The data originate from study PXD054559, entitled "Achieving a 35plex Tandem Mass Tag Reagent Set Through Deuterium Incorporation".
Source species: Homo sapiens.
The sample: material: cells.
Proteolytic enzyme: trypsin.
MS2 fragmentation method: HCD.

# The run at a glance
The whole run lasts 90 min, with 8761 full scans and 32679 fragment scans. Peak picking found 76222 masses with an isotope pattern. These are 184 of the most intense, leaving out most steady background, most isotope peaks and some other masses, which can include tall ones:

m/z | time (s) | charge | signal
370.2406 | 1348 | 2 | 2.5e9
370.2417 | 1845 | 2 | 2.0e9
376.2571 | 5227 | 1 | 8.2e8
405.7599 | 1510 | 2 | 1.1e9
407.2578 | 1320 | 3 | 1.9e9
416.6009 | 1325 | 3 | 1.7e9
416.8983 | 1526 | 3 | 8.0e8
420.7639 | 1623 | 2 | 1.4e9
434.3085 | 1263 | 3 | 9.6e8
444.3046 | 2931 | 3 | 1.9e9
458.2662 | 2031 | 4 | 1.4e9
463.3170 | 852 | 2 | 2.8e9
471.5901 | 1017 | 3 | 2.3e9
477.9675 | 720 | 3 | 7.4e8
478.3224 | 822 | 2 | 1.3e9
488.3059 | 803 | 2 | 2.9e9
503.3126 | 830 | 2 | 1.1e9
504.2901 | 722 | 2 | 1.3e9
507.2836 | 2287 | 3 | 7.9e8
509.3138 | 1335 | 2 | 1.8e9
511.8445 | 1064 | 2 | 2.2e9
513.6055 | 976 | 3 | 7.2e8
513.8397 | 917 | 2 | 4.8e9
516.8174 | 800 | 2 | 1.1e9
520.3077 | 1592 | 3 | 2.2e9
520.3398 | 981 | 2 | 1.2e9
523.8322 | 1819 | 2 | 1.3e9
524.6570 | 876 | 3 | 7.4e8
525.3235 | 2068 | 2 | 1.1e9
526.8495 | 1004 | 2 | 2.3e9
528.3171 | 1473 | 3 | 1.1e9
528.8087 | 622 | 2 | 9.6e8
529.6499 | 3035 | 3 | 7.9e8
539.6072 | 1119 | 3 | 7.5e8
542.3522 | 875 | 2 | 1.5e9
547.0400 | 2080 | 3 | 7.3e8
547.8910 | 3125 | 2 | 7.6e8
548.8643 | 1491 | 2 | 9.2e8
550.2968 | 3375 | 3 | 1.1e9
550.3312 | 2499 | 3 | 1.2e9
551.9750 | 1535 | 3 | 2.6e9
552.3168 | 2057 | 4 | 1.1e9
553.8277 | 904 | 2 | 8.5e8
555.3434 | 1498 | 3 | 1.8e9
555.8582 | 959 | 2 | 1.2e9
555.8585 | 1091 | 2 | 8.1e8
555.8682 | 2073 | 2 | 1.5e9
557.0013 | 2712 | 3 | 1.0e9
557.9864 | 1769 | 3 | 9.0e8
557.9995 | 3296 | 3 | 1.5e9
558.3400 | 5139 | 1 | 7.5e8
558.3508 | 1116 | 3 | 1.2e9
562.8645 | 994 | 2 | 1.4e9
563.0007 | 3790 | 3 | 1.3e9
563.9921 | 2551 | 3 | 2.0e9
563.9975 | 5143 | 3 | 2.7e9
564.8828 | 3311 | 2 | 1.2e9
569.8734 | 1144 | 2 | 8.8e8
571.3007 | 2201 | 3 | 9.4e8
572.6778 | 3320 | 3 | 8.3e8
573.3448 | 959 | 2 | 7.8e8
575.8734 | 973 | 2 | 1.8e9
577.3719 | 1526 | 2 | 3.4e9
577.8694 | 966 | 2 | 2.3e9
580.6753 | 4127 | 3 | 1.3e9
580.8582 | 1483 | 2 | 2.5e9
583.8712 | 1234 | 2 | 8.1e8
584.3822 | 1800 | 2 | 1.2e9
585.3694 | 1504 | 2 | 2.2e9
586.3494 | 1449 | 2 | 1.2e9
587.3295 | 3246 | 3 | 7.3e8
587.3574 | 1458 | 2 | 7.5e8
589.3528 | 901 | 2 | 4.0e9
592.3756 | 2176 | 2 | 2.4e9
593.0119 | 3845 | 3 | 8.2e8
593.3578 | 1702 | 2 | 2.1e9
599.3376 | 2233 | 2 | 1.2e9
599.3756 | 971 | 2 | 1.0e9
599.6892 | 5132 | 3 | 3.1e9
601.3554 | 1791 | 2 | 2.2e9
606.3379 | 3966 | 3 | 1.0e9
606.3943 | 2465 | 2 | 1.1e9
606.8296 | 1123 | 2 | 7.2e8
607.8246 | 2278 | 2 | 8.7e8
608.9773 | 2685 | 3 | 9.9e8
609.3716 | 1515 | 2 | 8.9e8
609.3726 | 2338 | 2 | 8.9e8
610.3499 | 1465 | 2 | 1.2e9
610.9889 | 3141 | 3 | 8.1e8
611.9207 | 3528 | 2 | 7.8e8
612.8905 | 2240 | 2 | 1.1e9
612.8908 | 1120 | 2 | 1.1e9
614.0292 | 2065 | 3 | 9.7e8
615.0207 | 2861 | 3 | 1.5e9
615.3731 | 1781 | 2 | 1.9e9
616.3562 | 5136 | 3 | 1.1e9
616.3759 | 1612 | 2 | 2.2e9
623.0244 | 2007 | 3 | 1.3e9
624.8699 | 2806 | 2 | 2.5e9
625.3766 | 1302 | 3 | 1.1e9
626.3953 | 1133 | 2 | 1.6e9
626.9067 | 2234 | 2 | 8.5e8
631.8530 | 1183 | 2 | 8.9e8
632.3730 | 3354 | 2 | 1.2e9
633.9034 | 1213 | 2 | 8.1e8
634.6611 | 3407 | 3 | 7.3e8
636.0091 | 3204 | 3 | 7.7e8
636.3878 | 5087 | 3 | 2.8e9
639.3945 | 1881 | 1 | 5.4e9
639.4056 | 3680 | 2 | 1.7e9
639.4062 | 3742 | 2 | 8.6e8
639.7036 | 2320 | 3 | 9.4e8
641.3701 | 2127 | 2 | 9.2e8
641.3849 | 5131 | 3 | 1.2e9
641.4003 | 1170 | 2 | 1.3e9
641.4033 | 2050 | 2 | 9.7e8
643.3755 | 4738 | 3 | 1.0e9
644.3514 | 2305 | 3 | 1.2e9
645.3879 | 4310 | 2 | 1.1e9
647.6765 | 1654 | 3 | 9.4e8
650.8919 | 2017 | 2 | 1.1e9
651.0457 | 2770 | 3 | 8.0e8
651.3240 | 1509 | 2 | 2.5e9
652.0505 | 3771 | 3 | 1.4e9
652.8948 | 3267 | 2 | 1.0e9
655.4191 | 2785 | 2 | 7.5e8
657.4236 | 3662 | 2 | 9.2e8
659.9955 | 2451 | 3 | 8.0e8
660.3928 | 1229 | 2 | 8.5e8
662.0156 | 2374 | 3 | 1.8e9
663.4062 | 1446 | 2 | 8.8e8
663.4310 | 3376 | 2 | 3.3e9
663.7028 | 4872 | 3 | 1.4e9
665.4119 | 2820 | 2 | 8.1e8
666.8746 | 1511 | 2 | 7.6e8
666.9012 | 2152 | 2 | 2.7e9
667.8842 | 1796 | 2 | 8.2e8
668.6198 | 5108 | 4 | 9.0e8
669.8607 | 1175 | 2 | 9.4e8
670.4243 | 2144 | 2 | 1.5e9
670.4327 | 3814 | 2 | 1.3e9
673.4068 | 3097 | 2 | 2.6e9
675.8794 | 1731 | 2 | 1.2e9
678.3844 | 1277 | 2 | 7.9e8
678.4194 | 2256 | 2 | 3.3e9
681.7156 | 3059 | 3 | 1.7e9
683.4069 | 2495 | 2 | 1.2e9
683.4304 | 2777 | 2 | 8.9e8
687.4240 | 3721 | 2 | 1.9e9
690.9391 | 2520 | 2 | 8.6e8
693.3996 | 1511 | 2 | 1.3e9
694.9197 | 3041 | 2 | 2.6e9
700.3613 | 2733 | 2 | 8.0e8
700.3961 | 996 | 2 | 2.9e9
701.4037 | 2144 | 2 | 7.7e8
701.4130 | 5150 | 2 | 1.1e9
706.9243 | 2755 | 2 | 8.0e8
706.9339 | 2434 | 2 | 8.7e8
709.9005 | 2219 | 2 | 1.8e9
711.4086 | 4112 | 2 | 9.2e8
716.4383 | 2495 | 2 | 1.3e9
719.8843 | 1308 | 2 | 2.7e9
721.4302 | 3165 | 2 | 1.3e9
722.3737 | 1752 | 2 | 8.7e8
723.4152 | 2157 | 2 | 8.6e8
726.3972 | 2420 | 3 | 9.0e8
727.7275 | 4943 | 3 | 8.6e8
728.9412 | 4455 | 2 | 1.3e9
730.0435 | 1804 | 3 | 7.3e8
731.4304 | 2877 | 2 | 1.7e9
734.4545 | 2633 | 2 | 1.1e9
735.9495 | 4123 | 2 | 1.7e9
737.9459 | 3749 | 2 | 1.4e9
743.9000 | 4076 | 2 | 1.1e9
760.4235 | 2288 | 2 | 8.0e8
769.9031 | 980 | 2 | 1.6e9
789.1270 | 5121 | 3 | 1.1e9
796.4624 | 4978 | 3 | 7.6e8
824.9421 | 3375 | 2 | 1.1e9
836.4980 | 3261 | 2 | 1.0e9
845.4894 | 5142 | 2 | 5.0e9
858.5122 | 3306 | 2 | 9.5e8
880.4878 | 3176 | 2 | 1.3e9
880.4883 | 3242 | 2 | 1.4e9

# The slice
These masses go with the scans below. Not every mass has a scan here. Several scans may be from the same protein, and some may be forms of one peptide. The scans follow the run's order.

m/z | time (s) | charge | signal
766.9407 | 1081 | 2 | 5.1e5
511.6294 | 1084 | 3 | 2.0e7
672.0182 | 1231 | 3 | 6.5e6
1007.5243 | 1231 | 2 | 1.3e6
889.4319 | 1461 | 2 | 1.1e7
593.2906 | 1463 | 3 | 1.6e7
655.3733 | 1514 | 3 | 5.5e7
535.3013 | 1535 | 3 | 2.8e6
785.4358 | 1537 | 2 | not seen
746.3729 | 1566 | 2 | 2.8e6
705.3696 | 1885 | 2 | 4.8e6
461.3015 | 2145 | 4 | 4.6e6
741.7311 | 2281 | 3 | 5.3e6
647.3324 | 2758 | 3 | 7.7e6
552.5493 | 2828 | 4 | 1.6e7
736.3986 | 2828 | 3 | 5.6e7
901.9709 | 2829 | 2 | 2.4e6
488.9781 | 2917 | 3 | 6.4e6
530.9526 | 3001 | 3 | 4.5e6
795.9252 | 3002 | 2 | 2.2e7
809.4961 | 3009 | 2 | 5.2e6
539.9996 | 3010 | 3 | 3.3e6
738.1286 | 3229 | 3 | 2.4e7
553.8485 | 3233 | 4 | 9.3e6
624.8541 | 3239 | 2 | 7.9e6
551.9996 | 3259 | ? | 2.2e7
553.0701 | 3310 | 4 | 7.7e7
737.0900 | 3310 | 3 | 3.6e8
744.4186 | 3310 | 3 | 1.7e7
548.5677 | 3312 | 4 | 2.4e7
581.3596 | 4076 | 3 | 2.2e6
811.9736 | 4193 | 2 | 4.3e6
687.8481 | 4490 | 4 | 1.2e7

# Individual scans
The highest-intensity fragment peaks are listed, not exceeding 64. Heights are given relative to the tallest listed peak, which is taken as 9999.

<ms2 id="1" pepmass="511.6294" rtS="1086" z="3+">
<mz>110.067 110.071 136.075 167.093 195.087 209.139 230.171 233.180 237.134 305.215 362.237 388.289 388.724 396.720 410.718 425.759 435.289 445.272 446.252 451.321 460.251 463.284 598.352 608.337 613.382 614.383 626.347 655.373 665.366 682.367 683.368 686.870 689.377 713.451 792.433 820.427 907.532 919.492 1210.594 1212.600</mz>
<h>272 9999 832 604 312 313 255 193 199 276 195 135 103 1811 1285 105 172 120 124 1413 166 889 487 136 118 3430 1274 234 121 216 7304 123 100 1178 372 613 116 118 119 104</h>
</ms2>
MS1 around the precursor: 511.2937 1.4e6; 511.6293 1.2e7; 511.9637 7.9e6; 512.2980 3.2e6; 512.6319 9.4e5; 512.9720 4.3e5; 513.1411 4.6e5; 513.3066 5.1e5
Ranking: {"(tmtpro)-GTYGHVYK(tmtpro)": 0.99}
Ions assigned: {"451.321": "y1+ +K(tmtpro)", "614.383": "y2+ +Y", "713.451": "y3+ +V", "425.759": "y4++ +H", "907.532": "y5+ +G", "362.237": "b1+ +(tmtpro)-G", "463.284": "b2+ +T", "626.347": "b3+ +Y", "683.368": "b4+ +G", "820.427": "b5+ +H", "410.718": "b5++", "919.492": "b6+ +V", "460.251": "b6++", "445.272": "b2-H2O+", "608.337": "b3-H2O+", "435.289": "a2+", "598.352": "a3+", "655.373": "a4+", "792.433": "a5+", "167.093": "int(GH-CO)", "195.087": "int(GH)", "209.139": "int(HV-CO)", "237.134": "int(HV)", "110.071": "Imm-H", "136.075": "Imm-Y", "305.215": "tag ion"}

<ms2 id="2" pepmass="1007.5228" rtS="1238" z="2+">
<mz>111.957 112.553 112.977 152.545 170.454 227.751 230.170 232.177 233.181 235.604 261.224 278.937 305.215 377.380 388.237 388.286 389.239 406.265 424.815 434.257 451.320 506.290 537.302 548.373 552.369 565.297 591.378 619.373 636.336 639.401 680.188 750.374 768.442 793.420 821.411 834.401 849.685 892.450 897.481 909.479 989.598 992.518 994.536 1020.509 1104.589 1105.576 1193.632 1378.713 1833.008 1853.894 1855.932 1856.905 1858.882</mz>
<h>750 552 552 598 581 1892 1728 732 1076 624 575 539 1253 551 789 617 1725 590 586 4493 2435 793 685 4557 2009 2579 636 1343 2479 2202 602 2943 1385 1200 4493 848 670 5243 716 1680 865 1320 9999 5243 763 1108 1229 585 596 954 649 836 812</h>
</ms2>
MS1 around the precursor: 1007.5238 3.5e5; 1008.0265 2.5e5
Ranking: {"(tmtpro)-EMANAAQPEESTK(tmtpro)": 0.99}
Ions assigned: {"451.320": "y1+ +K(tmtpro)", "552.369": "y2+ +T", "639.401": "y3+ +S", "768.442": "y4+ +E", "897.481": "y5+ +E", "994.536": "y6+ +P", "1193.632": "y8+ +AQ", "1378.713": "y10+ +NA", "434.257": "b1+ +(tmtpro)-E", "565.297": "b2+ +M", "636.336": "b3+ +A", "750.374": "b4+ +N", "821.411": "b5+ +A", "892.450": "b6+ +A", "1020.509": "b7+ +Q", "1104.589": "y7-H2O+", "1105.576": "y7-NH3+", "406.265": "a1+", "537.302": "a2+", "793.420": "a5+", "992.518": "a7+", "305.215": "tag ion"}

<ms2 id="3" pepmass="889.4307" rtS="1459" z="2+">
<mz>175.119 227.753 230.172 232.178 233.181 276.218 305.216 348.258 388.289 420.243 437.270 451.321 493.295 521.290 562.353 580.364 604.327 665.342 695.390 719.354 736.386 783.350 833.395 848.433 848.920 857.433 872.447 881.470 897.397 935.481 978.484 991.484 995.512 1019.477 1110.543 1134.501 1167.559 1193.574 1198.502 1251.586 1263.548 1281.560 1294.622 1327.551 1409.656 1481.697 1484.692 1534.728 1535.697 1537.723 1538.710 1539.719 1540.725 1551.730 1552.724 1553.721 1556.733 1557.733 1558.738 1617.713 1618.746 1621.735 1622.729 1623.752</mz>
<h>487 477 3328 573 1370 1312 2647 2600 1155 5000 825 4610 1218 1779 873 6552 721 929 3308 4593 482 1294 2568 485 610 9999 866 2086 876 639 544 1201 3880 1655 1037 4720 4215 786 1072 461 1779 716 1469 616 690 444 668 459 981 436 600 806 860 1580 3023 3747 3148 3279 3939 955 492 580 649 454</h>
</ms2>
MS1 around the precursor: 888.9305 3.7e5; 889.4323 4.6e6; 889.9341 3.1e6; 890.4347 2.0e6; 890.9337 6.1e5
Ranking: {"(tmtpro)-DTM(ox)DNWDEK(tmtpro)": 0.99}
Ions assigned: {"451.321": "y1+ +K(tmtpro)", "580.364": "y2+ +E", "695.390": "y3+ +D", "881.470": "y4+ +W", "995.512": "y5+ +N", "1110.543": "y6+ +D", "420.243": "b1+ +(tmtpro)-D", "521.290": "b2+ +T", "783.350": "b4+ +M(ox)D", "897.397": "b5+ +N", "1198.502": "b7+ +WD", "1327.551": "b8+ +E", "562.353": "y2-H2O+", "978.484": "y5-NH3+", "1193.574": "y7-CH4SO+", "1294.622": "y8-CH4SO+", "604.327": "b3-CH4SO+", "719.354": "b4-CH4SO+", "833.395": "b5-CH4SO+", "1019.477": "b6-CH4SO+", "1134.501": "b7-CH4SO+", "1263.548": "b8-CH4SO+", "493.295": "a2+", "857.433": "p-CH4SO++", "305.216": "tag ion"}

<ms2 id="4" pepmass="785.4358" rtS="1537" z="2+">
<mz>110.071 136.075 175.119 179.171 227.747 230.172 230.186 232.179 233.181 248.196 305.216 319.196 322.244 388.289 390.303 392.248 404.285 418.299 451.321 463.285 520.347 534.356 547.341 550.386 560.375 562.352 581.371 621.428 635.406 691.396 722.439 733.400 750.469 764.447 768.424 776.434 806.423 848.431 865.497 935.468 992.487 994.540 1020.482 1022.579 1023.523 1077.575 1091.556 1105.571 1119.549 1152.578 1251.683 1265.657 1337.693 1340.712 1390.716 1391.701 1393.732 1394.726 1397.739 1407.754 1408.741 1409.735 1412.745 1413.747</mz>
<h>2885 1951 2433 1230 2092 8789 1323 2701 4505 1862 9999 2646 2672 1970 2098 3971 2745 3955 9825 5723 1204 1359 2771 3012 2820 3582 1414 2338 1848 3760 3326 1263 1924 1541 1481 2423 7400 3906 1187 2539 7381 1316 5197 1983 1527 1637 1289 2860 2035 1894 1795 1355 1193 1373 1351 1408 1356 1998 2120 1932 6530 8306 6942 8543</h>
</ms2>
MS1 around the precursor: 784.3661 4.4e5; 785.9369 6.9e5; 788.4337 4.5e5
Ranking: {"(tmtpro)-LEGEDGDVK(tmtpro)": 0.99}
Ions assigned: {"451.321": "y1+ +K(tmtpro)", "550.386": "y2+ +V", "722.439": "y4+ +GD", "1023.523": "y7+ +GED", "1152.578": "y8+ +E", "418.299": "b1+ +(tmtpro)-L", "547.341": "b2+ +E", "733.400": "b4+ +GE", "848.431": "b5+ +D", "1020.482": "b7+ +GD", "1119.549": "b8+ +V", "390.303": "a1+", "992.487": "a7+", "1091.556": "a8+", "776.434": "p-H2O++", "305.216": "tag ion"}

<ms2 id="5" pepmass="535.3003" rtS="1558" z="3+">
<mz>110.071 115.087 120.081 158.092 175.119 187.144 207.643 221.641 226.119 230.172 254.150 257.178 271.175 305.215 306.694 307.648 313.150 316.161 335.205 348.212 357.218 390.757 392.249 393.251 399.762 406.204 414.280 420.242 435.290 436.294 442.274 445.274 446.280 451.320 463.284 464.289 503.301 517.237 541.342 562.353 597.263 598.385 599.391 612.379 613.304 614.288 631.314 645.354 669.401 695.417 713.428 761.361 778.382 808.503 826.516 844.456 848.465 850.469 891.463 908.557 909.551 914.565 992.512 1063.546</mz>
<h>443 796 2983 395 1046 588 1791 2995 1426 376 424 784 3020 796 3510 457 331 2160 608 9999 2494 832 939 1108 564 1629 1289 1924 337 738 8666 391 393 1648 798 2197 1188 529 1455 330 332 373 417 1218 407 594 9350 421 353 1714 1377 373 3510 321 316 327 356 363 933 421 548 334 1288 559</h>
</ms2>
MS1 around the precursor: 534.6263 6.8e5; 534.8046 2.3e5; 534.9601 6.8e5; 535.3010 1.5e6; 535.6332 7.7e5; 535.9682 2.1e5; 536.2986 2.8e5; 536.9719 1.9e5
Ranking: {"(tmtpro)-HVATIFPQSGSR": 0.99}
Ions assigned: {"175.119": "y1+ +R", "406.204": "y4+ +SGS", "631.314": "y6+ +PQ", "316.161": "y6++", "778.382": "y7+ +F", "891.463": "y8+ +I", "992.512": "y9+ +T", "1063.546": "y10+ +A", "442.274": "b1+ +(tmtpro)-H", "221.641": "b1++", "541.342": "b2+ +V", "271.175": "b2++", "612.379": "b3+ +A", "306.694": "b3++", "713.428": "b4+ +T", "357.218": "b4++", "826.516": "b5+ +I", "158.092": "y1-NH3+", "517.237": "y5-NH3+", "613.304": "y6-H2O+", "614.288": "y6-NH3+", "307.648": "y6-NH3++", "761.361": "y7-NH3+", "695.417": "b4-H2O+", "348.212": "b4-H2O++", "808.503": "b5-H2O+", "414.280": "a1+", "226.119": "int(PQ)", "313.150": "int(PQS)", "110.071": "Imm-H", "120.081": "Imm-F", "305.215": "tag ion"}

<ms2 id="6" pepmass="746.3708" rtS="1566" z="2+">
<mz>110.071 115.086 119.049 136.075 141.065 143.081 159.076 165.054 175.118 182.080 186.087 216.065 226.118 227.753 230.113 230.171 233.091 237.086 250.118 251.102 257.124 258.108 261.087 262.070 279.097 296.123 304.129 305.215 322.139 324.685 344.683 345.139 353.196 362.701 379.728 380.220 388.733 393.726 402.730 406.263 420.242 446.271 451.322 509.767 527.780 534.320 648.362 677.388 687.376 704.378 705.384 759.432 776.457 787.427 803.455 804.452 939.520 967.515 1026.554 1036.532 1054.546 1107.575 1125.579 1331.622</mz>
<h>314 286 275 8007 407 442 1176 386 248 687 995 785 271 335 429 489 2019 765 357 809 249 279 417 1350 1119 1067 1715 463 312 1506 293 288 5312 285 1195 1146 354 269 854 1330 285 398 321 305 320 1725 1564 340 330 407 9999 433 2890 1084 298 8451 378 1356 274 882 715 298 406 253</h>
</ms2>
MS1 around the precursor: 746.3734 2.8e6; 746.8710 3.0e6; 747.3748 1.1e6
Ranking: {"(tmtpro)-TQNGVYSAANY": 0.99}
Ions assigned: {"182.080": "y1+ +Y", "296.123": "y2+ +N", "406.263": "b1+ +(tmtpro)-T", "534.320": "b2+ +Q", "648.362": "b3+ +N", "705.384": "b4+ +G", "804.452": "b5+ +V", "967.515": "b6+ +Y", "1054.546": "b7+ +S", "1125.579": "b8+ +A", "279.097": "y2-NH3+", "687.376": "b4-H2O+", "787.427": "b5-NH3+", "1036.532": "b7-H2O+", "1107.575": "b8-H2O+", "677.388": "a4+", "776.457": "a5+", "939.520": "a6+", "1026.554": "a7+", "115.086": "int(AA-CO)", "141.065": "int(SA-H2O)", "143.081": "int(AA)", "159.076": "int(SA)", "186.087": "int(AN)", "230.113": "int(SAA)", "233.091": "int(YS-H2O)", "251.102": "int(YS)", "257.124": "int(AAN)", "304.129": "int(YSA-H2O)", "322.139": "int(YSA)", "136.075": "Imm-Y", "305.215": "tag ion"}

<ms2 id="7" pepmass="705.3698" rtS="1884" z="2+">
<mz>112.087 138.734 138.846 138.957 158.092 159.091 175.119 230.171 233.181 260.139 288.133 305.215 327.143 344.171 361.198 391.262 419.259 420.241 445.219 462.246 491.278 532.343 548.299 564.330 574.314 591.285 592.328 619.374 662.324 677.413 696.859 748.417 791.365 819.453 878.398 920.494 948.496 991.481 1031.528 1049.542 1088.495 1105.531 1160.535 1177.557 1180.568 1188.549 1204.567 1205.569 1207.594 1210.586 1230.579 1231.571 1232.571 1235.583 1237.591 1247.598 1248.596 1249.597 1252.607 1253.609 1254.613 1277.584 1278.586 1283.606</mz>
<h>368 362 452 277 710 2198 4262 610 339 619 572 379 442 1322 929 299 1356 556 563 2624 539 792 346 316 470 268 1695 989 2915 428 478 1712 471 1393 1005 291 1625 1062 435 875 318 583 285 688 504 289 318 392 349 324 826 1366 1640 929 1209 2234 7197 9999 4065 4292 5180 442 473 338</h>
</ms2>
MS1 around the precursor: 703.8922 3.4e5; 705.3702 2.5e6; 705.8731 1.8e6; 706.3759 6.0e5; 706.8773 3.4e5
Ranking: {"(tmtpro)-NLSEAETWR": 0.99}
Ions assigned: {"175.119": "y1+ +R", "361.198": "y2+ +W", "462.246": "y3+ +T", "591.285": "y4+ +E", "662.324": "y5+ +A", "791.365": "y6+ +E", "878.398": "y7+ +S", "991.481": "y8+ +L", "419.259": "b1+ +(tmtpro)-N", "532.343": "b2+ +L", "619.374": "b3+ +S", "748.417": "b4+ +E", "819.453": "b5+ +A", "948.496": "b6+ +E", "1049.542": "b7+ +T", "158.092": "y1-NH3+", "344.171": "y2-NH3+", "445.219": "y3-NH3+", "1031.528": "b7-H2O+", "391.262": "a1+", "920.494": "a6+", "696.859": "p-NH3++", "112.087": "Imm-R-NH3", "159.091": "Imm-W", "305.215": "tag ion"}

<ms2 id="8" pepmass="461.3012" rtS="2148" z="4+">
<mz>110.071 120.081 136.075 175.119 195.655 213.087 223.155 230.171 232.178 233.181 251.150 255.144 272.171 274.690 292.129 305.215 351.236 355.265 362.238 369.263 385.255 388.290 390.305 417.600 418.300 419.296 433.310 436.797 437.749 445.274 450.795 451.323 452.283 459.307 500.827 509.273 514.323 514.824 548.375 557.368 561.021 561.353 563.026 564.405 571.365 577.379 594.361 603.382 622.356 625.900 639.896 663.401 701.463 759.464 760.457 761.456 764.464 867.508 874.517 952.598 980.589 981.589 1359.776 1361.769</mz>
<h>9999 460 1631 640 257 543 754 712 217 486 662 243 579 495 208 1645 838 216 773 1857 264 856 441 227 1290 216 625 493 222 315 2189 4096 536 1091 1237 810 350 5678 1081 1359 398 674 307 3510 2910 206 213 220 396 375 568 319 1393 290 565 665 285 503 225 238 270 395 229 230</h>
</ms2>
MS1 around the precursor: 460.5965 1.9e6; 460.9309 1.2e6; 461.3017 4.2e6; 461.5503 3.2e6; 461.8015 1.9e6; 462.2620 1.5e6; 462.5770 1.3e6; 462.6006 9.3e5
Ranking: {"(tmtpro)-K(tmtpro)YQIHLK(tmtpro)": 0.99}
Ions assigned: {"451.323": "y1+ +K(tmtpro)", "564.405": "y2+ +L", "701.463": "y3+ +H", "351.236": "y3++", "369.263": "b1++ +(tmtpro)-K(tmtpro)", "450.795": "b2++ +Y", "514.824": "b3++ +Q", "571.365": "b4++ +I", "639.896": "b5++ +H", "433.310": "y1-H2O+", "223.155": "int(IH-CO)", "251.150": "int(IH)", "292.129": "int(YQ)", "110.071": "Imm-H", "136.075": "Imm-Y", "305.215": "tag ion"}

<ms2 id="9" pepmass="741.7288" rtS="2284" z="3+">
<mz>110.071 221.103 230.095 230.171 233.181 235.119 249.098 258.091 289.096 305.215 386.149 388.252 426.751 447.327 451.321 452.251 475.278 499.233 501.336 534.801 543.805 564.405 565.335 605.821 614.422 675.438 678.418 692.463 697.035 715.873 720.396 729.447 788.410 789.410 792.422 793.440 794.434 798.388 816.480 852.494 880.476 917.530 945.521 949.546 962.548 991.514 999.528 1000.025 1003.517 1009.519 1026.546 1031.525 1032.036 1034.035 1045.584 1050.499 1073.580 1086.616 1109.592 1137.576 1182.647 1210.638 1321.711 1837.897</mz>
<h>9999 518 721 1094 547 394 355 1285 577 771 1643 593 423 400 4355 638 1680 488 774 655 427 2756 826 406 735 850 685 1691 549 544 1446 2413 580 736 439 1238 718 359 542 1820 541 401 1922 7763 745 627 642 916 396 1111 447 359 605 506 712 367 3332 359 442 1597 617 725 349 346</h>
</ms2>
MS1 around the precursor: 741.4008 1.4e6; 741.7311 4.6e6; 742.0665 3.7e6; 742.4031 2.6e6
Ranking: {"(tmtpro)-M(ox)LLDSEQHPC(cam)QLK(tmtpro)": 0.99}
Ions assigned: {"451.321": "y1+ +K(tmtpro)", "564.405": "y2+ +L", "692.463": "y3+ +Q", "852.494": "y4+ +C(cam)", "426.751": "y4++", "949.546": "y5+ +P", "475.278": "y5++", "1086.616": "y6+ +H", "543.805": "y6++", "715.873": "y9++ +SEQ", "452.251": "b1+ +(tmtpro)-M(ox)", "565.335": "b2+ +L", "678.418": "b3+ +L", "793.440": "b4+ +D", "880.476": "b5+ +S", "1009.519": "b6+ +E", "1137.576": "b7+ +Q", "675.438": "y3-NH3+", "501.336": "b2-CH4SO+", "614.422": "b3-CH4SO+", "729.447": "b4-CH4SO+", "816.480": "b5-CH4SO+", "945.521": "b6-CH4SO+", "991.514": "b6-H2O+", "1073.580": "b7-CH4SO+", "1210.638": "b8-CH4SO+", "720.396": "p-CH4SO+++", "230.095": "int(PC(cam)-CO)", "235.119": "int(HP)", "258.091": "int(PC(cam))", "289.096": "int(C(cam)Q)", "386.149": "int(PC(cam)Q)", "499.233": "int(PC(cam)QL)", "110.071": "Imm-H", "305.215": "tag ion"}

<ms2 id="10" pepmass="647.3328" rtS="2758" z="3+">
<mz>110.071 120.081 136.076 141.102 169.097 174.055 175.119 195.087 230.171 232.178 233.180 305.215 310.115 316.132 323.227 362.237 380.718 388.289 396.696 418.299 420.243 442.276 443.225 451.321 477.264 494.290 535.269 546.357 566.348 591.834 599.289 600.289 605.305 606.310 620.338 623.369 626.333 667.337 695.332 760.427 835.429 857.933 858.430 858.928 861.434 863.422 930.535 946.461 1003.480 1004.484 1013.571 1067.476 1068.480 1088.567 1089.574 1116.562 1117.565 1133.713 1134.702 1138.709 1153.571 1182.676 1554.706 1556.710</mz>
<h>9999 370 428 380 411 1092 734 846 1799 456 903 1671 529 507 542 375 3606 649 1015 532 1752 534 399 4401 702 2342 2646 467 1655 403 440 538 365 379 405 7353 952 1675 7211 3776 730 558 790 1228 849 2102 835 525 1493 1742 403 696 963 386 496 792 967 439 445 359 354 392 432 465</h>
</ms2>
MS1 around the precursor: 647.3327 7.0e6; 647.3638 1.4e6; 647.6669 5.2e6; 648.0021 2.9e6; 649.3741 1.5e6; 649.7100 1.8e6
Ranking: {"(tmtpro)-DGW(diox)PAM(ox)GIHGDK(tmtpro)": 0.90}
Ions assigned: {"451.321": "y1+ +K(tmtpro)", "566.348": "y2+ +D", "623.369": "y3+ +G", "760.427": "y4+ +H", "380.718": "y4++", "930.535": "y6+ +GI", "420.243": "b1+ +(tmtpro)-D", "477.264": "b2+ +G", "695.332": "b3+ +W(diox)", "863.422": "b5+ +PA", "1067.476": "b7+ +M(ox)G", "1013.571": "y7-CH4SO+", "946.461": "b6-CH4SO+", "1003.480": "b7-CH4SO+", "1116.562": "b8-CH4SO+", "667.337": "a3+", "835.429": "a5+", "141.102": "int(PA-CO)", "169.097": "int(PA)", "195.087": "int(HG)", "310.115": "int(HGD)", "316.132": "int(W(diox)P)", "110.071": "Imm-H", "305.215": "tag ion", "1004.484": "b7-CH4SO+ M+1", "1117.565": "b8-CH4SO+ M+1"}

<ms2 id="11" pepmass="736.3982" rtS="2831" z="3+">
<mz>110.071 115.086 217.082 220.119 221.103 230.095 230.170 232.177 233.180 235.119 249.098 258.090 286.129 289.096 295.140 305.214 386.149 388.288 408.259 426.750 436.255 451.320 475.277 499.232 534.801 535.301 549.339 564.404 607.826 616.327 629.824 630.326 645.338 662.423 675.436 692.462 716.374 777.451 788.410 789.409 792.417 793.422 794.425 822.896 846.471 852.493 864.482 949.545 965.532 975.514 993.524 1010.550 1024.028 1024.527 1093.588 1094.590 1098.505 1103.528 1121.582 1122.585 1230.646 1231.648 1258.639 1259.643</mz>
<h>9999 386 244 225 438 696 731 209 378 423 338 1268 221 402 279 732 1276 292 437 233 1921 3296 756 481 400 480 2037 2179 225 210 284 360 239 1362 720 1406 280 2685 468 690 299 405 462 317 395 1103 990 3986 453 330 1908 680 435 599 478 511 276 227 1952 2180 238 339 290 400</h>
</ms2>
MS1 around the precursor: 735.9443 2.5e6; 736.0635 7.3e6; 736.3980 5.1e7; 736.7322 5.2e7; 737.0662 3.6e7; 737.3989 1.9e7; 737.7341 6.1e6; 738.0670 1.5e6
Against scan 9, this peptide measures about 15.99 Da lighter. Shared peaks include that scan's y1+, y2+, y3+, y4+, y4++, y5+ and y5++. Shifted by that mass: that scan's b1+ to 436.255, b2+ to 549.339, b3+ to 662.423, b4+ to 777.451, b5+ to 864.482.
Ranking: {"(tmtpro)-MLLDSEQHPC(cam)QLK(tmtpro)": 0.99}
Ions assigned: {"451.320": "y1+ +K(tmtpro)", "564.404": "y2+ +L", "692.462": "y3+ +Q", "852.493": "y4+ +C(cam)", "426.750": "y4++", "949.545": "y5+ +P", "475.277": "y5++", "436.255": "b1+ +(tmtpro)-M", "549.339": "b2+ +L", "662.423": "b3+ +L", "777.451": "b4+ +D", "864.482": "b5+ +S", "993.524": "b6+ +E", "1121.582": "b7+ +Q", "1258.639": "b8+ +H", "629.824": "b8++", "675.436": "y3-NH3+", "846.471": "b5-H2O+", "975.514": "b6-H2O+", "408.259": "a1+", "965.532": "a6+", "1093.588": "a7+", "1230.646": "a8+", "217.082": "int(SE)", "230.095": "int(PC(cam)-CO)", "235.119": "int(HP)", "258.090": "int(PC(cam))", "289.096": "int(C(cam)Q)", "386.149": "int(PC(cam)Q)", "499.232": "int(PC(cam)QL)", "110.071": "Imm-H", "305.214": "tag ion", "630.326": "b8++ M+1", "1094.590": "a7+ M+1", "1122.585": "b7+ M+1", "1231.648": "a8+ M+1", "1259.643": "b8+ M+1"}

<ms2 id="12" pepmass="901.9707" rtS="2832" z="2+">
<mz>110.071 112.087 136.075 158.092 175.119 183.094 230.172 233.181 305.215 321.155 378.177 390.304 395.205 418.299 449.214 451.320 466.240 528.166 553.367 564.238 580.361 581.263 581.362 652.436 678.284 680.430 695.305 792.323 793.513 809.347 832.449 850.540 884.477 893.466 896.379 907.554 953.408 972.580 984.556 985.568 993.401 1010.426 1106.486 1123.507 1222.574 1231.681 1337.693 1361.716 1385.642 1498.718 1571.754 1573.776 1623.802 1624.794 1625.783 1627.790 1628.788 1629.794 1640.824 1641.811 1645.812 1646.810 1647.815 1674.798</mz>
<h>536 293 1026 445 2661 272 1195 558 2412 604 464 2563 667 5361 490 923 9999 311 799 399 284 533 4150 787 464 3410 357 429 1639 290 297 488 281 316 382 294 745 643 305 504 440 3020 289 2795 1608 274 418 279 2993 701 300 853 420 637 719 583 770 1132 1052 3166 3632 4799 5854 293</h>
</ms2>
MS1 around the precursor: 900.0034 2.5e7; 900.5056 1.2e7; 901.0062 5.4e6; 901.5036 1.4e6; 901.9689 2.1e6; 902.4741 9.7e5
Ranking: {"(tmtpro)-LYVIGGSNNDAGYR": 0.99}
Ions assigned: {"175.119": "y1+ +R", "395.205": "y3+ +GY", "466.240": "y4+ +A", "581.263": "y5+ +D", "695.305": "y6+ +N", "809.347": "y7+ +N", "896.379": "y8+ +S", "953.408": "y9+ +G", "1010.426": "y10+ +G", "1123.507": "y11+ +I", "1222.574": "y12+ +V", "1385.642": "y13+ +Y", "418.299": "b1+ +(tmtpro)-L", "581.362": "b2+ +Y", "680.430": "b3+ +V", "793.513": "b4+ +I", "850.540": "b5+ +G", "907.554": "b6+ +G", "1337.693": "b10+", "158.092": "y1-NH3+", "321.155": "y2-NH3+", "378.177": "y3-NH3+", "449.214": "y4-NH3+", "564.238": "y5-NH3+", "678.284": "y6-NH3+", "792.323": "y7-NH3+", "993.401": "y10-NH3+", "1106.486": "y11-NH3+", "390.304": "a1+", "553.367": "a2+", "652.436": "a3+", "893.466": "p-NH3++", "112.087": "Imm-R-NH3", "136.075": "Imm-Y", "305.215": "tag ion"}

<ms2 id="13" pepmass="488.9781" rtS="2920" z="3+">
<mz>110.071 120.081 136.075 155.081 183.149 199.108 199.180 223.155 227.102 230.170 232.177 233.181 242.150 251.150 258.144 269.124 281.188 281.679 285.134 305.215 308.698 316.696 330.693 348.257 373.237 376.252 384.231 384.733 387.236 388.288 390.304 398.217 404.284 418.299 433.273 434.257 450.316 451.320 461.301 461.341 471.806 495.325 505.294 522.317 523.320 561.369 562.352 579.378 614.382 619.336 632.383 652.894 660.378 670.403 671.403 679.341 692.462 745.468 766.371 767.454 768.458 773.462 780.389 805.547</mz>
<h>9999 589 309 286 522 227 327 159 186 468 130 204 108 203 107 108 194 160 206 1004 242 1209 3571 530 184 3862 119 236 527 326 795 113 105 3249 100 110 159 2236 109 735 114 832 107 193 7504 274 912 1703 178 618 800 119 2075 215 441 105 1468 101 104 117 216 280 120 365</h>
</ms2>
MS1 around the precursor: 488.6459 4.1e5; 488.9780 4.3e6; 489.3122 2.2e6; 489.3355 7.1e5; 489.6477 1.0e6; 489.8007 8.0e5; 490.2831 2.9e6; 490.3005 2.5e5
Ranking: {"(tmtpro)-AFHLLQK(tmtpro)": 0.99}
Ions assigned: {"451.320": "y1+ +K(tmtpro)", "579.378": "y2+ +Q", "692.462": "y3+ +L", "805.547": "y4+ +L", "471.806": "y5++ +H", "376.252": "b1+ +(tmtpro)-A", "523.320": "b2+ +F", "660.378": "b3+ +H", "330.693": "b3++", "773.462": "b4+ +L", "387.236": "b4++", "561.369": "y2-H2O+", "562.352": "y2-NH3+", "281.679": "y2-NH3++", "348.257": "a1+", "495.325": "a2+", "632.383": "a3+", "745.468": "a4+", "223.155": "int(HL-CO)", "242.150": "int(LQ)", "251.150": "int(HL)", "285.134": "int(FH)", "398.217": "int(FHL)", "110.071": "Imm-H", "120.081": "Imm-F", "305.215": "tag ion"}

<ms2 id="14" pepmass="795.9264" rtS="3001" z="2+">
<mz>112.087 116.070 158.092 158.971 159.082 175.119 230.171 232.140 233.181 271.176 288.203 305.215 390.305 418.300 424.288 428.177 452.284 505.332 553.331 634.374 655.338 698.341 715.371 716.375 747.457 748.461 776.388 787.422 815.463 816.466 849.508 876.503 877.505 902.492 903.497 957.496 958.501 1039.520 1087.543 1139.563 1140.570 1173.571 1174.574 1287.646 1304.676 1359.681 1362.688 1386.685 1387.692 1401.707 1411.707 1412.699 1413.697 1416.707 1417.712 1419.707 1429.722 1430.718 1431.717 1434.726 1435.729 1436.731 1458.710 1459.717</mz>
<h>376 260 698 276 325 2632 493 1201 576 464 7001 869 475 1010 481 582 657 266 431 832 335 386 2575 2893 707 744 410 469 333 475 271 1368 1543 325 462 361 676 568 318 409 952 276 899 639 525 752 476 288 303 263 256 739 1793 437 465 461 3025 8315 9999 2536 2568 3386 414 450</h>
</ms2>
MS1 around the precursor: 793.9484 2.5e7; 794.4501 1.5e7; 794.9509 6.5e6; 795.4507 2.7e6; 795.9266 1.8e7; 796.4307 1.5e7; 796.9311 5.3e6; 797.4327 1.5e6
Ranking: {"(tmtpro)-FTYVSLSQEGR": 0.85, "something else": 0.15}
Ions assigned: {"175.119": "y1+ +R", "232.140": "y2+ +G", "776.388": "y7+", "1139.563": "y10+ +TYV", "452.284": "b1+ +(tmtpro)-F", "553.331": "b2+ +T", "815.463": "b4+ +YV", "902.492": "b5+ +S", "158.092": "y1-NH3+", "424.288": "a1+", "112.087": "Imm-R-NH3", "305.215": "tag ion"}

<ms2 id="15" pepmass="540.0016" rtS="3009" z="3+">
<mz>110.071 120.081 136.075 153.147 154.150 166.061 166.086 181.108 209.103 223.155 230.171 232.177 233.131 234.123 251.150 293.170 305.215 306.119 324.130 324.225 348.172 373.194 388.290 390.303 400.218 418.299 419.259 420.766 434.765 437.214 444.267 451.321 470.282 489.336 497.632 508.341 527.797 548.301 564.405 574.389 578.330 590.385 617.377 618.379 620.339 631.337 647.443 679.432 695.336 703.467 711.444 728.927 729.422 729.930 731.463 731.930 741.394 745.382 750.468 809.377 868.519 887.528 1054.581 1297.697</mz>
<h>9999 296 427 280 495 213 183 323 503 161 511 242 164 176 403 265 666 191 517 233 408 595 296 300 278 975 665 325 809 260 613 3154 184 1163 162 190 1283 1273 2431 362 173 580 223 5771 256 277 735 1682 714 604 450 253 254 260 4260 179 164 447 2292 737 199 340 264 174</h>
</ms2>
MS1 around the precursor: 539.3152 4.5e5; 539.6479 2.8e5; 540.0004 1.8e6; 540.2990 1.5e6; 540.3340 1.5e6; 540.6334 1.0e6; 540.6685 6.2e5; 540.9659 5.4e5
Ranking: {"(tmtpro)-LAELHADLK(tmtpro)": 0.99}
Ions assigned: {"451.321": "y1+ +K(tmtpro)", "564.405": "y2+ +L", "679.432": "y3+ +D", "750.468": "y4+ +A", "887.528": "y5+ +H", "444.267": "y5++", "418.299": "b1+ +(tmtpro)-L", "489.336": "b2+ +A", "618.379": "b3+ +E", "731.463": "b4+ +L", "868.519": "b5+ +H", "434.765": "b5++", "470.282": "b6++ +A", "1054.581": "b7+ +D", "527.797": "b7++", "390.303": "a1+", "590.385": "a3+", "703.467": "a4+", "181.108": "int(HA-CO)", "209.103": "int(HA)", "223.155": "int(LH-CO)", "251.150": "int(LH)", "324.130": "int(HAD)", "437.214": "int(LHAD)", "110.071": "Imm-H", "305.215": "tag ion"}

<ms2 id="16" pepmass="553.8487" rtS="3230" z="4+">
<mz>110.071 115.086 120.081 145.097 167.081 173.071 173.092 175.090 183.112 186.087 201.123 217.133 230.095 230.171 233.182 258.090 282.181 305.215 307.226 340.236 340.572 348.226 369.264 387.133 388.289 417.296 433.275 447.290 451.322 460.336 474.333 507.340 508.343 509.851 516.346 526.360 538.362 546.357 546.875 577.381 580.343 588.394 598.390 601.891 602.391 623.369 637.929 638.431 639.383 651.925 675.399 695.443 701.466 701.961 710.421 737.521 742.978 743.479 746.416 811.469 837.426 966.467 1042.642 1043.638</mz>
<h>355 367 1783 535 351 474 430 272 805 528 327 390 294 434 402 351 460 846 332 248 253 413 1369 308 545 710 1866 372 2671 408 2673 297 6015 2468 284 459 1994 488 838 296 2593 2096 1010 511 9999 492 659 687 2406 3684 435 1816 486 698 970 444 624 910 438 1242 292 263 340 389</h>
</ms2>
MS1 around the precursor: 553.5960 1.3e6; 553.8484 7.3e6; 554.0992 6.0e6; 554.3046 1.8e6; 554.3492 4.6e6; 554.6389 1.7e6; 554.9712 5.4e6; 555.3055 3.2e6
Ranking: {"(tmtpro)-K(tmtpro)PIAGQVVTAMGK(tmtpro)": 0.99}
Ions assigned: {"451.322": "y1+ +K(tmtpro)", "508.343": "y2+ +G", "639.383": "y3+ +M", "710.421": "y4+ +A", "811.469": "y5+ +T", "737.521": "b1+ +(tmtpro)-K(tmtpro)", "369.264": "b1++", "474.333": "b3++ +PI", "509.851": "b4++ +A", "538.362": "b5++ +G", "602.391": "b6++ +Q", "651.925": "b7++ +V", "701.466": "b8++ +V", "742.978": "b9-H2O++", "145.097": "int(TA-CO)", "173.092": "int(TA)", "183.112": "int(VT-H2O)", "186.087": "int(GQ)", "201.123": "int(VT)", "282.181": "int(PIA)", "305.215": "tag ion", "701.961": "b8++ M+1", "743.479": "b9-H2O++ M+1"}

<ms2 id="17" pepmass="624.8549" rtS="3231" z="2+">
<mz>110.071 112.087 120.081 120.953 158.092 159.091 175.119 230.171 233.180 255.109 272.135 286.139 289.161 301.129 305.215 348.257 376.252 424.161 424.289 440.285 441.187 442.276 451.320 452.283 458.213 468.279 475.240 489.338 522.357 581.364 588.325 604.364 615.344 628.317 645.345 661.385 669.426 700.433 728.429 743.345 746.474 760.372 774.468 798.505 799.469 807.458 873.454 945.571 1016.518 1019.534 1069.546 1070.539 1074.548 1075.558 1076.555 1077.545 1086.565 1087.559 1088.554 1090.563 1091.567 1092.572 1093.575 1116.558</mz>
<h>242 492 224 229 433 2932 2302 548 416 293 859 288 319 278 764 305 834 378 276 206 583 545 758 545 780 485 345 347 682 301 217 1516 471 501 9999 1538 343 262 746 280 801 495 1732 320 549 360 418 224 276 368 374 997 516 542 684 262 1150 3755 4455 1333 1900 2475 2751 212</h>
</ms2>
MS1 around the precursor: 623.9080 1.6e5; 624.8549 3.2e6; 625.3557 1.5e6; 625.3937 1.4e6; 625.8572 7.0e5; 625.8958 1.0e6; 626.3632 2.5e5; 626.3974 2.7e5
Ranking: {"(tmtpro)-ALDGLWNR": 0.99}
Ions assigned: {"175.119": "y1+ +R", "289.161": "y2+ +N", "475.240": "y3+ +W", "588.325": "y4+ +L", "645.345": "y5+ +G", "760.372": "y6+ +D", "873.454": "y7+ +L", "376.252": "b1+ +(tmtpro)-A", "489.338": "b2+ +L", "604.364": "b3+ +D", "661.385": "b4+ +G", "774.468": "b5+ +L", "158.092": "y1-NH3+", "272.135": "y2-NH3+", "458.213": "y3-NH3+", "628.317": "y5-NH3+", "743.345": "y6-NH3+", "348.257": "a1+", "746.474": "a5+", "286.139": "int(LDG)", "301.129": "int(WN)", "112.087": "Imm-R-NH3", "159.091": "Imm-W", "305.215": "tag ion"}

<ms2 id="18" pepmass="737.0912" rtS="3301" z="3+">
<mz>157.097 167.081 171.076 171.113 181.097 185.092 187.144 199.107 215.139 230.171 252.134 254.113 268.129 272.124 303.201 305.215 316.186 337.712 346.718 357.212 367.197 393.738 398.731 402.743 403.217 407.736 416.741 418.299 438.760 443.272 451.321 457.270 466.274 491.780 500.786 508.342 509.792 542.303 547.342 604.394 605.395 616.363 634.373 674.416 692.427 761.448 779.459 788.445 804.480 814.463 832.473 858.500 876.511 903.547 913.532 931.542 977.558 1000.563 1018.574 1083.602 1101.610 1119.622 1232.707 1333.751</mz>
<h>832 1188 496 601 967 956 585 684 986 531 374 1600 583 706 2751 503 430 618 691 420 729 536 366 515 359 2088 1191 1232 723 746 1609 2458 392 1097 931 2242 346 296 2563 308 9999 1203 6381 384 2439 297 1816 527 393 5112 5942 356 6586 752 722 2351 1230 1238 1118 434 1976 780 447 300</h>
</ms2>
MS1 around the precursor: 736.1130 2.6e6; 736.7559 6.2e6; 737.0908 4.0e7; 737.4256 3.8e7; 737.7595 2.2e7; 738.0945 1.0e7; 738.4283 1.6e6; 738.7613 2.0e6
Ranking: {"(tmtpro)-LESPTVSTLTPSSPGK(tmtpro)": 0.99}
Ions assigned: {"451.321": "y1+ +K(tmtpro)", "508.342": "y2+ +G", "605.395": "y3+ +P", "303.201": "y3++", "692.427": "y4+ +S", "346.718": "y4++", "779.459": "y5+ +S", "876.511": "y6+ +P", "438.760": "y6++", "977.558": "y7+ +T", "788.445": "y13++", "418.299": "b1+ +(tmtpro)-L", "547.342": "b2+ +E", "634.373": "b3+ +S", "832.473": "b5+ +PT", "931.542": "b6+ +V", "1018.574": "b7+ +S", "1119.622": "b8+ +T", "1232.707": "b9+ +L", "1333.751": "b10+ +T", "674.416": "y4-H2O+", "337.712": "y4-H2O++", "761.448": "y5-H2O+", "858.500": "y6-H2O+", "616.363": "b3-H2O+", "814.463": "b5-H2O+", "913.532": "b6-H2O+", "1000.563": "b7-H2O+", "1101.610": "b8-H2O+", "804.480": "a5+", "903.547": "a6+", "157.097": "int(SP-CO)", "167.081": "int(SP-H2O)", "171.113": "int(PT-CO)", "181.097": "int(PT-H2O)", "185.092": "int(SP)", "187.144": "int(TL-CO)", "199.107": "int(PT)", "215.139": "int(TL)", "254.113": "int(PSS-H2O)", "272.124": "int(PSS)", "316.186": "int(TLT)", "403.217": "int(STLT)", "305.215": "tag ion"}

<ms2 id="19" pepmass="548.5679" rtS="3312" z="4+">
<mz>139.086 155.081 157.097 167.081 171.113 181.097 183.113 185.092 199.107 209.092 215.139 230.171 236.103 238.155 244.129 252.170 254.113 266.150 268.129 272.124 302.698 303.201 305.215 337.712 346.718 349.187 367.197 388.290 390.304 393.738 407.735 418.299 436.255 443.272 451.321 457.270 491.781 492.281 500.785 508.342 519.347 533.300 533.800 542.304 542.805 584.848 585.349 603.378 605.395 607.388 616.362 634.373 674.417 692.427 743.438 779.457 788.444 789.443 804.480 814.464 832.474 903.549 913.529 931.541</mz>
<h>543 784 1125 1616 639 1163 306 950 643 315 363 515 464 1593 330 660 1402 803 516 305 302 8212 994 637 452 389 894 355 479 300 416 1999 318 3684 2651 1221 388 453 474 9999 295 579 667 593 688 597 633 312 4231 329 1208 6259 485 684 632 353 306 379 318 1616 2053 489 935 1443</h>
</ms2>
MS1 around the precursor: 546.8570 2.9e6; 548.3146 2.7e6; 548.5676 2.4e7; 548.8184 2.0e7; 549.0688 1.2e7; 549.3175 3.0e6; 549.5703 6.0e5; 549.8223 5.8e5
Ranking: unidentified

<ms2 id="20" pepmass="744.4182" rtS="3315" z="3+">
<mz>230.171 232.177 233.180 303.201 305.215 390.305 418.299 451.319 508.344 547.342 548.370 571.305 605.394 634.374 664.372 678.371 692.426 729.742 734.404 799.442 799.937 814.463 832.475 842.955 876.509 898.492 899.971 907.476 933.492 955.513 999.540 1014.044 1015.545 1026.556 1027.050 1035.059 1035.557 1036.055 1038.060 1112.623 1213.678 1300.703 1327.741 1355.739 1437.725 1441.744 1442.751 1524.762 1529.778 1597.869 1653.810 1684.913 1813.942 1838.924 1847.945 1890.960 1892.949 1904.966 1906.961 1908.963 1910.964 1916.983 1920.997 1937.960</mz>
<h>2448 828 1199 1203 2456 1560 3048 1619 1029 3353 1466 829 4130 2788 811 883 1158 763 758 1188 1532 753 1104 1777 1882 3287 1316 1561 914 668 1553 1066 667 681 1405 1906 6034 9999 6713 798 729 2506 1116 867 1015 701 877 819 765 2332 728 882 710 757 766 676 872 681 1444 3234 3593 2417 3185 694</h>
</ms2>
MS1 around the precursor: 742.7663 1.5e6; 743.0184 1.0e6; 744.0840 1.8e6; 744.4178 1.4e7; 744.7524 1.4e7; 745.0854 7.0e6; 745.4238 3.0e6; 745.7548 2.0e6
Ranking: unknown

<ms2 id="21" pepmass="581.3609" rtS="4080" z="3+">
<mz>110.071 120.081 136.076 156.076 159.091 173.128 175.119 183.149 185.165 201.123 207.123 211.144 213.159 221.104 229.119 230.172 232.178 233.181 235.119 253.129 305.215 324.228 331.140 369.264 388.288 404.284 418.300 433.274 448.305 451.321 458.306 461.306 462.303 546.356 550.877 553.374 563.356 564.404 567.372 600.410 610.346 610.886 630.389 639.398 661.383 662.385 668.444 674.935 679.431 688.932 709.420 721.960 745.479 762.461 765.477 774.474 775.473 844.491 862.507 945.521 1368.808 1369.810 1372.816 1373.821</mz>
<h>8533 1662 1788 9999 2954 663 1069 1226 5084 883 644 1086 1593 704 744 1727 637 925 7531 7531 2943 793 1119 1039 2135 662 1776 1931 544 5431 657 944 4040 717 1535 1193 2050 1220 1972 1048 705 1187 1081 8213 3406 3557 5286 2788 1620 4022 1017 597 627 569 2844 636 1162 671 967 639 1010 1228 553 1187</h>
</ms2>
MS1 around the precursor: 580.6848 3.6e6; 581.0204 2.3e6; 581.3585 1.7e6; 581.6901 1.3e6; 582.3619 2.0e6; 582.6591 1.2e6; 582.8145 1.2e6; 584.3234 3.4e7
Ranking: {"(tmtpro)-K(tmtpro)WPISGVLPH": 0.99}
Ions assigned: {"156.076": "y1+ +H", "253.129": "y2+ +P", "369.264": "b1++ +(tmtpro)-K(tmtpro)", "462.303": "b2++ +W", "567.372": "b4++ +PI", "610.886": "b5++ +S", "639.398": "b6++ +G", "688.932": "b7++ +V", "745.479": "b8++ +L", "235.119": "y2-H2O+", "630.389": "b6-H2O++", "110.071": "Imm-H", "159.091": "Imm-W", "305.215": "tag ion"}

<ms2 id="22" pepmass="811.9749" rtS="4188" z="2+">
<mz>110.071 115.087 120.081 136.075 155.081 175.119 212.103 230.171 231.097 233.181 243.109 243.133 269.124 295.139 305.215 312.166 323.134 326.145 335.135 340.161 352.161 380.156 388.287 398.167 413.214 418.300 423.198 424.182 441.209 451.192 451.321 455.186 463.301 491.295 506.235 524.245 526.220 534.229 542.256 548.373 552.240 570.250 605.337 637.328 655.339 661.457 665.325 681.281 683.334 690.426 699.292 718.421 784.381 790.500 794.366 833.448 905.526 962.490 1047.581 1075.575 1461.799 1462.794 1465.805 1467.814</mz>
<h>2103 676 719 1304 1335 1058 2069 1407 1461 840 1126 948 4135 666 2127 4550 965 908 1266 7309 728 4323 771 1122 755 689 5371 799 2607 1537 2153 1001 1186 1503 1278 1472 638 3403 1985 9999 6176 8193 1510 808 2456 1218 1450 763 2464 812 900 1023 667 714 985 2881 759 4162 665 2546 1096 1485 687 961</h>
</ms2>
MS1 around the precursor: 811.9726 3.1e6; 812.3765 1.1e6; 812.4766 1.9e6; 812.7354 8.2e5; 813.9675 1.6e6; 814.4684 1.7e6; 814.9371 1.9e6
Ranking: {"(tmtpro)-WNLDELPK(tmtpro)": 0.99}
Ions assigned: {"451.321": "y1+ +K(tmtpro)", "548.373": "y2+ +P", "661.457": "y3+ +L", "790.500": "y4+ +E", "905.526": "y5+ +D", "491.295": "b1+ +(tmtpro)-W", "605.337": "b2+ +N", "718.421": "b3+ +L", "833.448": "b4+ +D", "962.490": "b5+ +E", "1075.575": "b6+ +L", "463.301": "a1+", "690.426": "a3+", "1047.581": "a6+", "305.215": "tag ion"}

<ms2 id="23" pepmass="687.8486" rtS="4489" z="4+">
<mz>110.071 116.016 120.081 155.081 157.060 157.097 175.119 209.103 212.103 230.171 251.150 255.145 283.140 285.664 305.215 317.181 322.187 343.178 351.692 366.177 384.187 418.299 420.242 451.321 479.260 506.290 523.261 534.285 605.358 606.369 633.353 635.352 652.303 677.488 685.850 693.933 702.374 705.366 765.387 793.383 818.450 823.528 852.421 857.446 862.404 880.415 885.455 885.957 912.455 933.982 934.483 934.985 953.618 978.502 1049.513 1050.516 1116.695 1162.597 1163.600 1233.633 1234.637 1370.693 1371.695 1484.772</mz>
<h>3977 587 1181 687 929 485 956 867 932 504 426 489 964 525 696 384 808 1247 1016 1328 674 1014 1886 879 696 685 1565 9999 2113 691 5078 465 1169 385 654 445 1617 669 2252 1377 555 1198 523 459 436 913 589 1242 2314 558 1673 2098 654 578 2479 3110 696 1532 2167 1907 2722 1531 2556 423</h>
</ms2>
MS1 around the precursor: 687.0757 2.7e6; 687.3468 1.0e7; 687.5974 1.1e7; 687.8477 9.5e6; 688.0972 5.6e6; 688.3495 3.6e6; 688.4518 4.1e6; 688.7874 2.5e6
Ranking: {"(tmtpro)-DNVC(cam)SPGGATIHALHFLESGGFR with an M+2 precursor": 0.99}
Ions assigned: {"175.119": "y1+ +R", "322.187": "y2+ +F", "523.261": "y5+ +SGG", "652.303": "y6+ +E", "765.387": "y7+ +L", "912.455": "y8+ +F", "1049.513": "y9+ +H", "1162.597": "y10+ +L", "1233.633": "y11+ +A", "1370.693": "y12+ +H", "685.850": "y12++", "885.455": "y17++", "933.982": "y18++ +P", "420.242": "b1+ +(tmtpro)-D", "534.285": "b2+ +N", "633.353": "b3+ +V", "793.383": "b4+ +C(cam)", "880.415": "b5+ +S", "862.404": "b5-H2O+", "506.290": "a2+", "605.358": "a3+", "852.421": "a5+", "155.081": "int(PG)", "209.103": "int(HA)", "212.103": "int(PGG)", "251.150": "int(IH)", "283.140": "int(PGGA)", "384.187": "int(PGGAT)", "110.071": "Imm-H", "120.081": "Imm-F", "305.215": "tag ion", "885.957": "y17++ M+1", "934.483": "y18++ M+1", "934.985": "y18++ M+2", "1050.516": "y9+ M+1", "1163.600": "y10+ M+1", "1234.637": "y11+ M+1", "1371.695": "y12+ M+1"}

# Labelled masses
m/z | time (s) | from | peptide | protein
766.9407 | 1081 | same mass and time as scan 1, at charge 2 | (tmtpro)-GTYGHVYK(tmtpro) | CDK8 (or a close relative)
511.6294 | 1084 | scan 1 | (tmtpro)-GTYGHVYK(tmtpro) | CDK8 (or a close relative)
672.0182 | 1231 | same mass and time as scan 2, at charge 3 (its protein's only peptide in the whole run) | (tmtpro)-EMANAAQPEESTK(tmtpro) | ZC3H8 (rests on one peptide)
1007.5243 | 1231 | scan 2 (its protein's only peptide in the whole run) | (tmtpro)-EMANAAQPEESTK(tmtpro) | ZC3H8 (rests on one peptide)
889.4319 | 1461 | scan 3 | (tmtpro)-DTM(ox)DNWDEK(tmtpro) | ZC3H15
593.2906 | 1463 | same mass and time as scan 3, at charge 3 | (tmtpro)-DTM(ox)DNWDEK(tmtpro) | ZC3H15
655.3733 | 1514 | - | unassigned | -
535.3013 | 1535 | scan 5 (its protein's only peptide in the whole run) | (tmtpro)-HVATIFPQSGSR | EXPH5 (rests on one peptide)
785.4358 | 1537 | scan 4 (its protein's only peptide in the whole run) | (tmtpro)-LEGEDGDVK(tmtpro) | LCOR (rests on one peptide)
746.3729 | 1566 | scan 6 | (tmtpro)-TQNGVYSAANY | DDX5
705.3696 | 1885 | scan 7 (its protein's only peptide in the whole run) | (tmtpro)-NLSEAETWR | TAF1A (rests on one peptide)
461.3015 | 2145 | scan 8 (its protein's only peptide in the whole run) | (tmtpro)-K(tmtpro)YQIHLK(tmtpro) | E2F4 (rests on one peptide)
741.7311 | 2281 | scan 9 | (tmtpro)-M(ox)LLDSEQHPC(cam)QLK(tmtpro) | PYCR2
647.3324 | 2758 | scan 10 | (tmtpro)-DGW(diox)PAM(ox)GIHGDK(tmtpro) | DDX5
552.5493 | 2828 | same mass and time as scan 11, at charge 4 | (tmtpro)-MLLDSEQHPC(cam)QLK(tmtpro) | PYCR2
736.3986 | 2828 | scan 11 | (tmtpro)-MLLDSEQHPC(cam)QLK(tmtpro) | PYCR2
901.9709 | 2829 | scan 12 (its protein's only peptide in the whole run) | (tmtpro)-LYVIGGSNNDAGYR | KLHL22 (rests on one peptide)
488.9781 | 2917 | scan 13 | (tmtpro)-AFHLLQK(tmtpro) | CDK8
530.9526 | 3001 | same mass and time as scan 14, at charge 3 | (tmtpro)-FTYVSLSQEGR | ACOT7
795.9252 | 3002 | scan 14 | (tmtpro)-FTYVSLSQEGR | ACOT7
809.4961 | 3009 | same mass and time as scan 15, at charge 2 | (tmtpro)-LAELHADLK(tmtpro) | LRPAP1
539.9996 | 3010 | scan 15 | (tmtpro)-LAELHADLK(tmtpro) | LRPAP1
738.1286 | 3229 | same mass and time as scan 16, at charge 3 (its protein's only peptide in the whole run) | (tmtpro)-K(tmtpro)PIAGQVVTAMGK(tmtpro) | PXN (or a close relative) (rests on one peptide)
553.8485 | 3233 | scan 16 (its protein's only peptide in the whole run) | (tmtpro)-K(tmtpro)PIAGQVVTAMGK(tmtpro) | PXN (or a close relative) (rests on one peptide)
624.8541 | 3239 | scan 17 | (tmtpro)-ALDGLWNR | H6PD
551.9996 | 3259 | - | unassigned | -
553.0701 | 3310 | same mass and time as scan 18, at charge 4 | (tmtpro)-LESPTVSTLTPSSPGK(tmtpro) | PYCR2
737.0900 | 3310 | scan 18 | (tmtpro)-LESPTVSTLTPSSPGK(tmtpro) | PYCR2
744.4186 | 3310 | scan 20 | unassigned | -
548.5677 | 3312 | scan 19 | unassigned | -
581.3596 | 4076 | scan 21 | (tmtpro)-K(tmtpro)WPISGVLPH | H6PD
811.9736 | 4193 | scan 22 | (tmtpro)-WNLDELPK(tmtpro) | DDX5
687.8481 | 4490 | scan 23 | (tmtpro)-DNVC(cam)SPGGATIHALHFLESGGFR with an M+2 precursor | PYCR2

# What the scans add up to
- Scans 1 and 13: 2 peptides of Cyclin-dependent kinase 8 (CDK8, P49336). These scans cover residues 30-37 and 308-314 of its 464 residues. 1 of the peptides could also come from a close relative.
- Scans 6, 10 and 22: 3 peptides of Probable ATP-dependent RNA helicase DDX5 (DDX5, P17844). These scans cover residues 46-53, 364-375 and 530-540 of its 614 residues.
- Scans 9, 11, 18 and 23: 3 peptides of Pyrroline-5-carboxylate reductase 2 (PYCR2, Q96C36). These scans cover residues 216-251 and 292-307 of its 320 residues.
- Scans 17 and 21: 2 peptides of GDH/6PGL endoplasmic bifunctional protein (H6PD, O95479). These scans cover residues 224-231 and 767-776 of its 791 residues.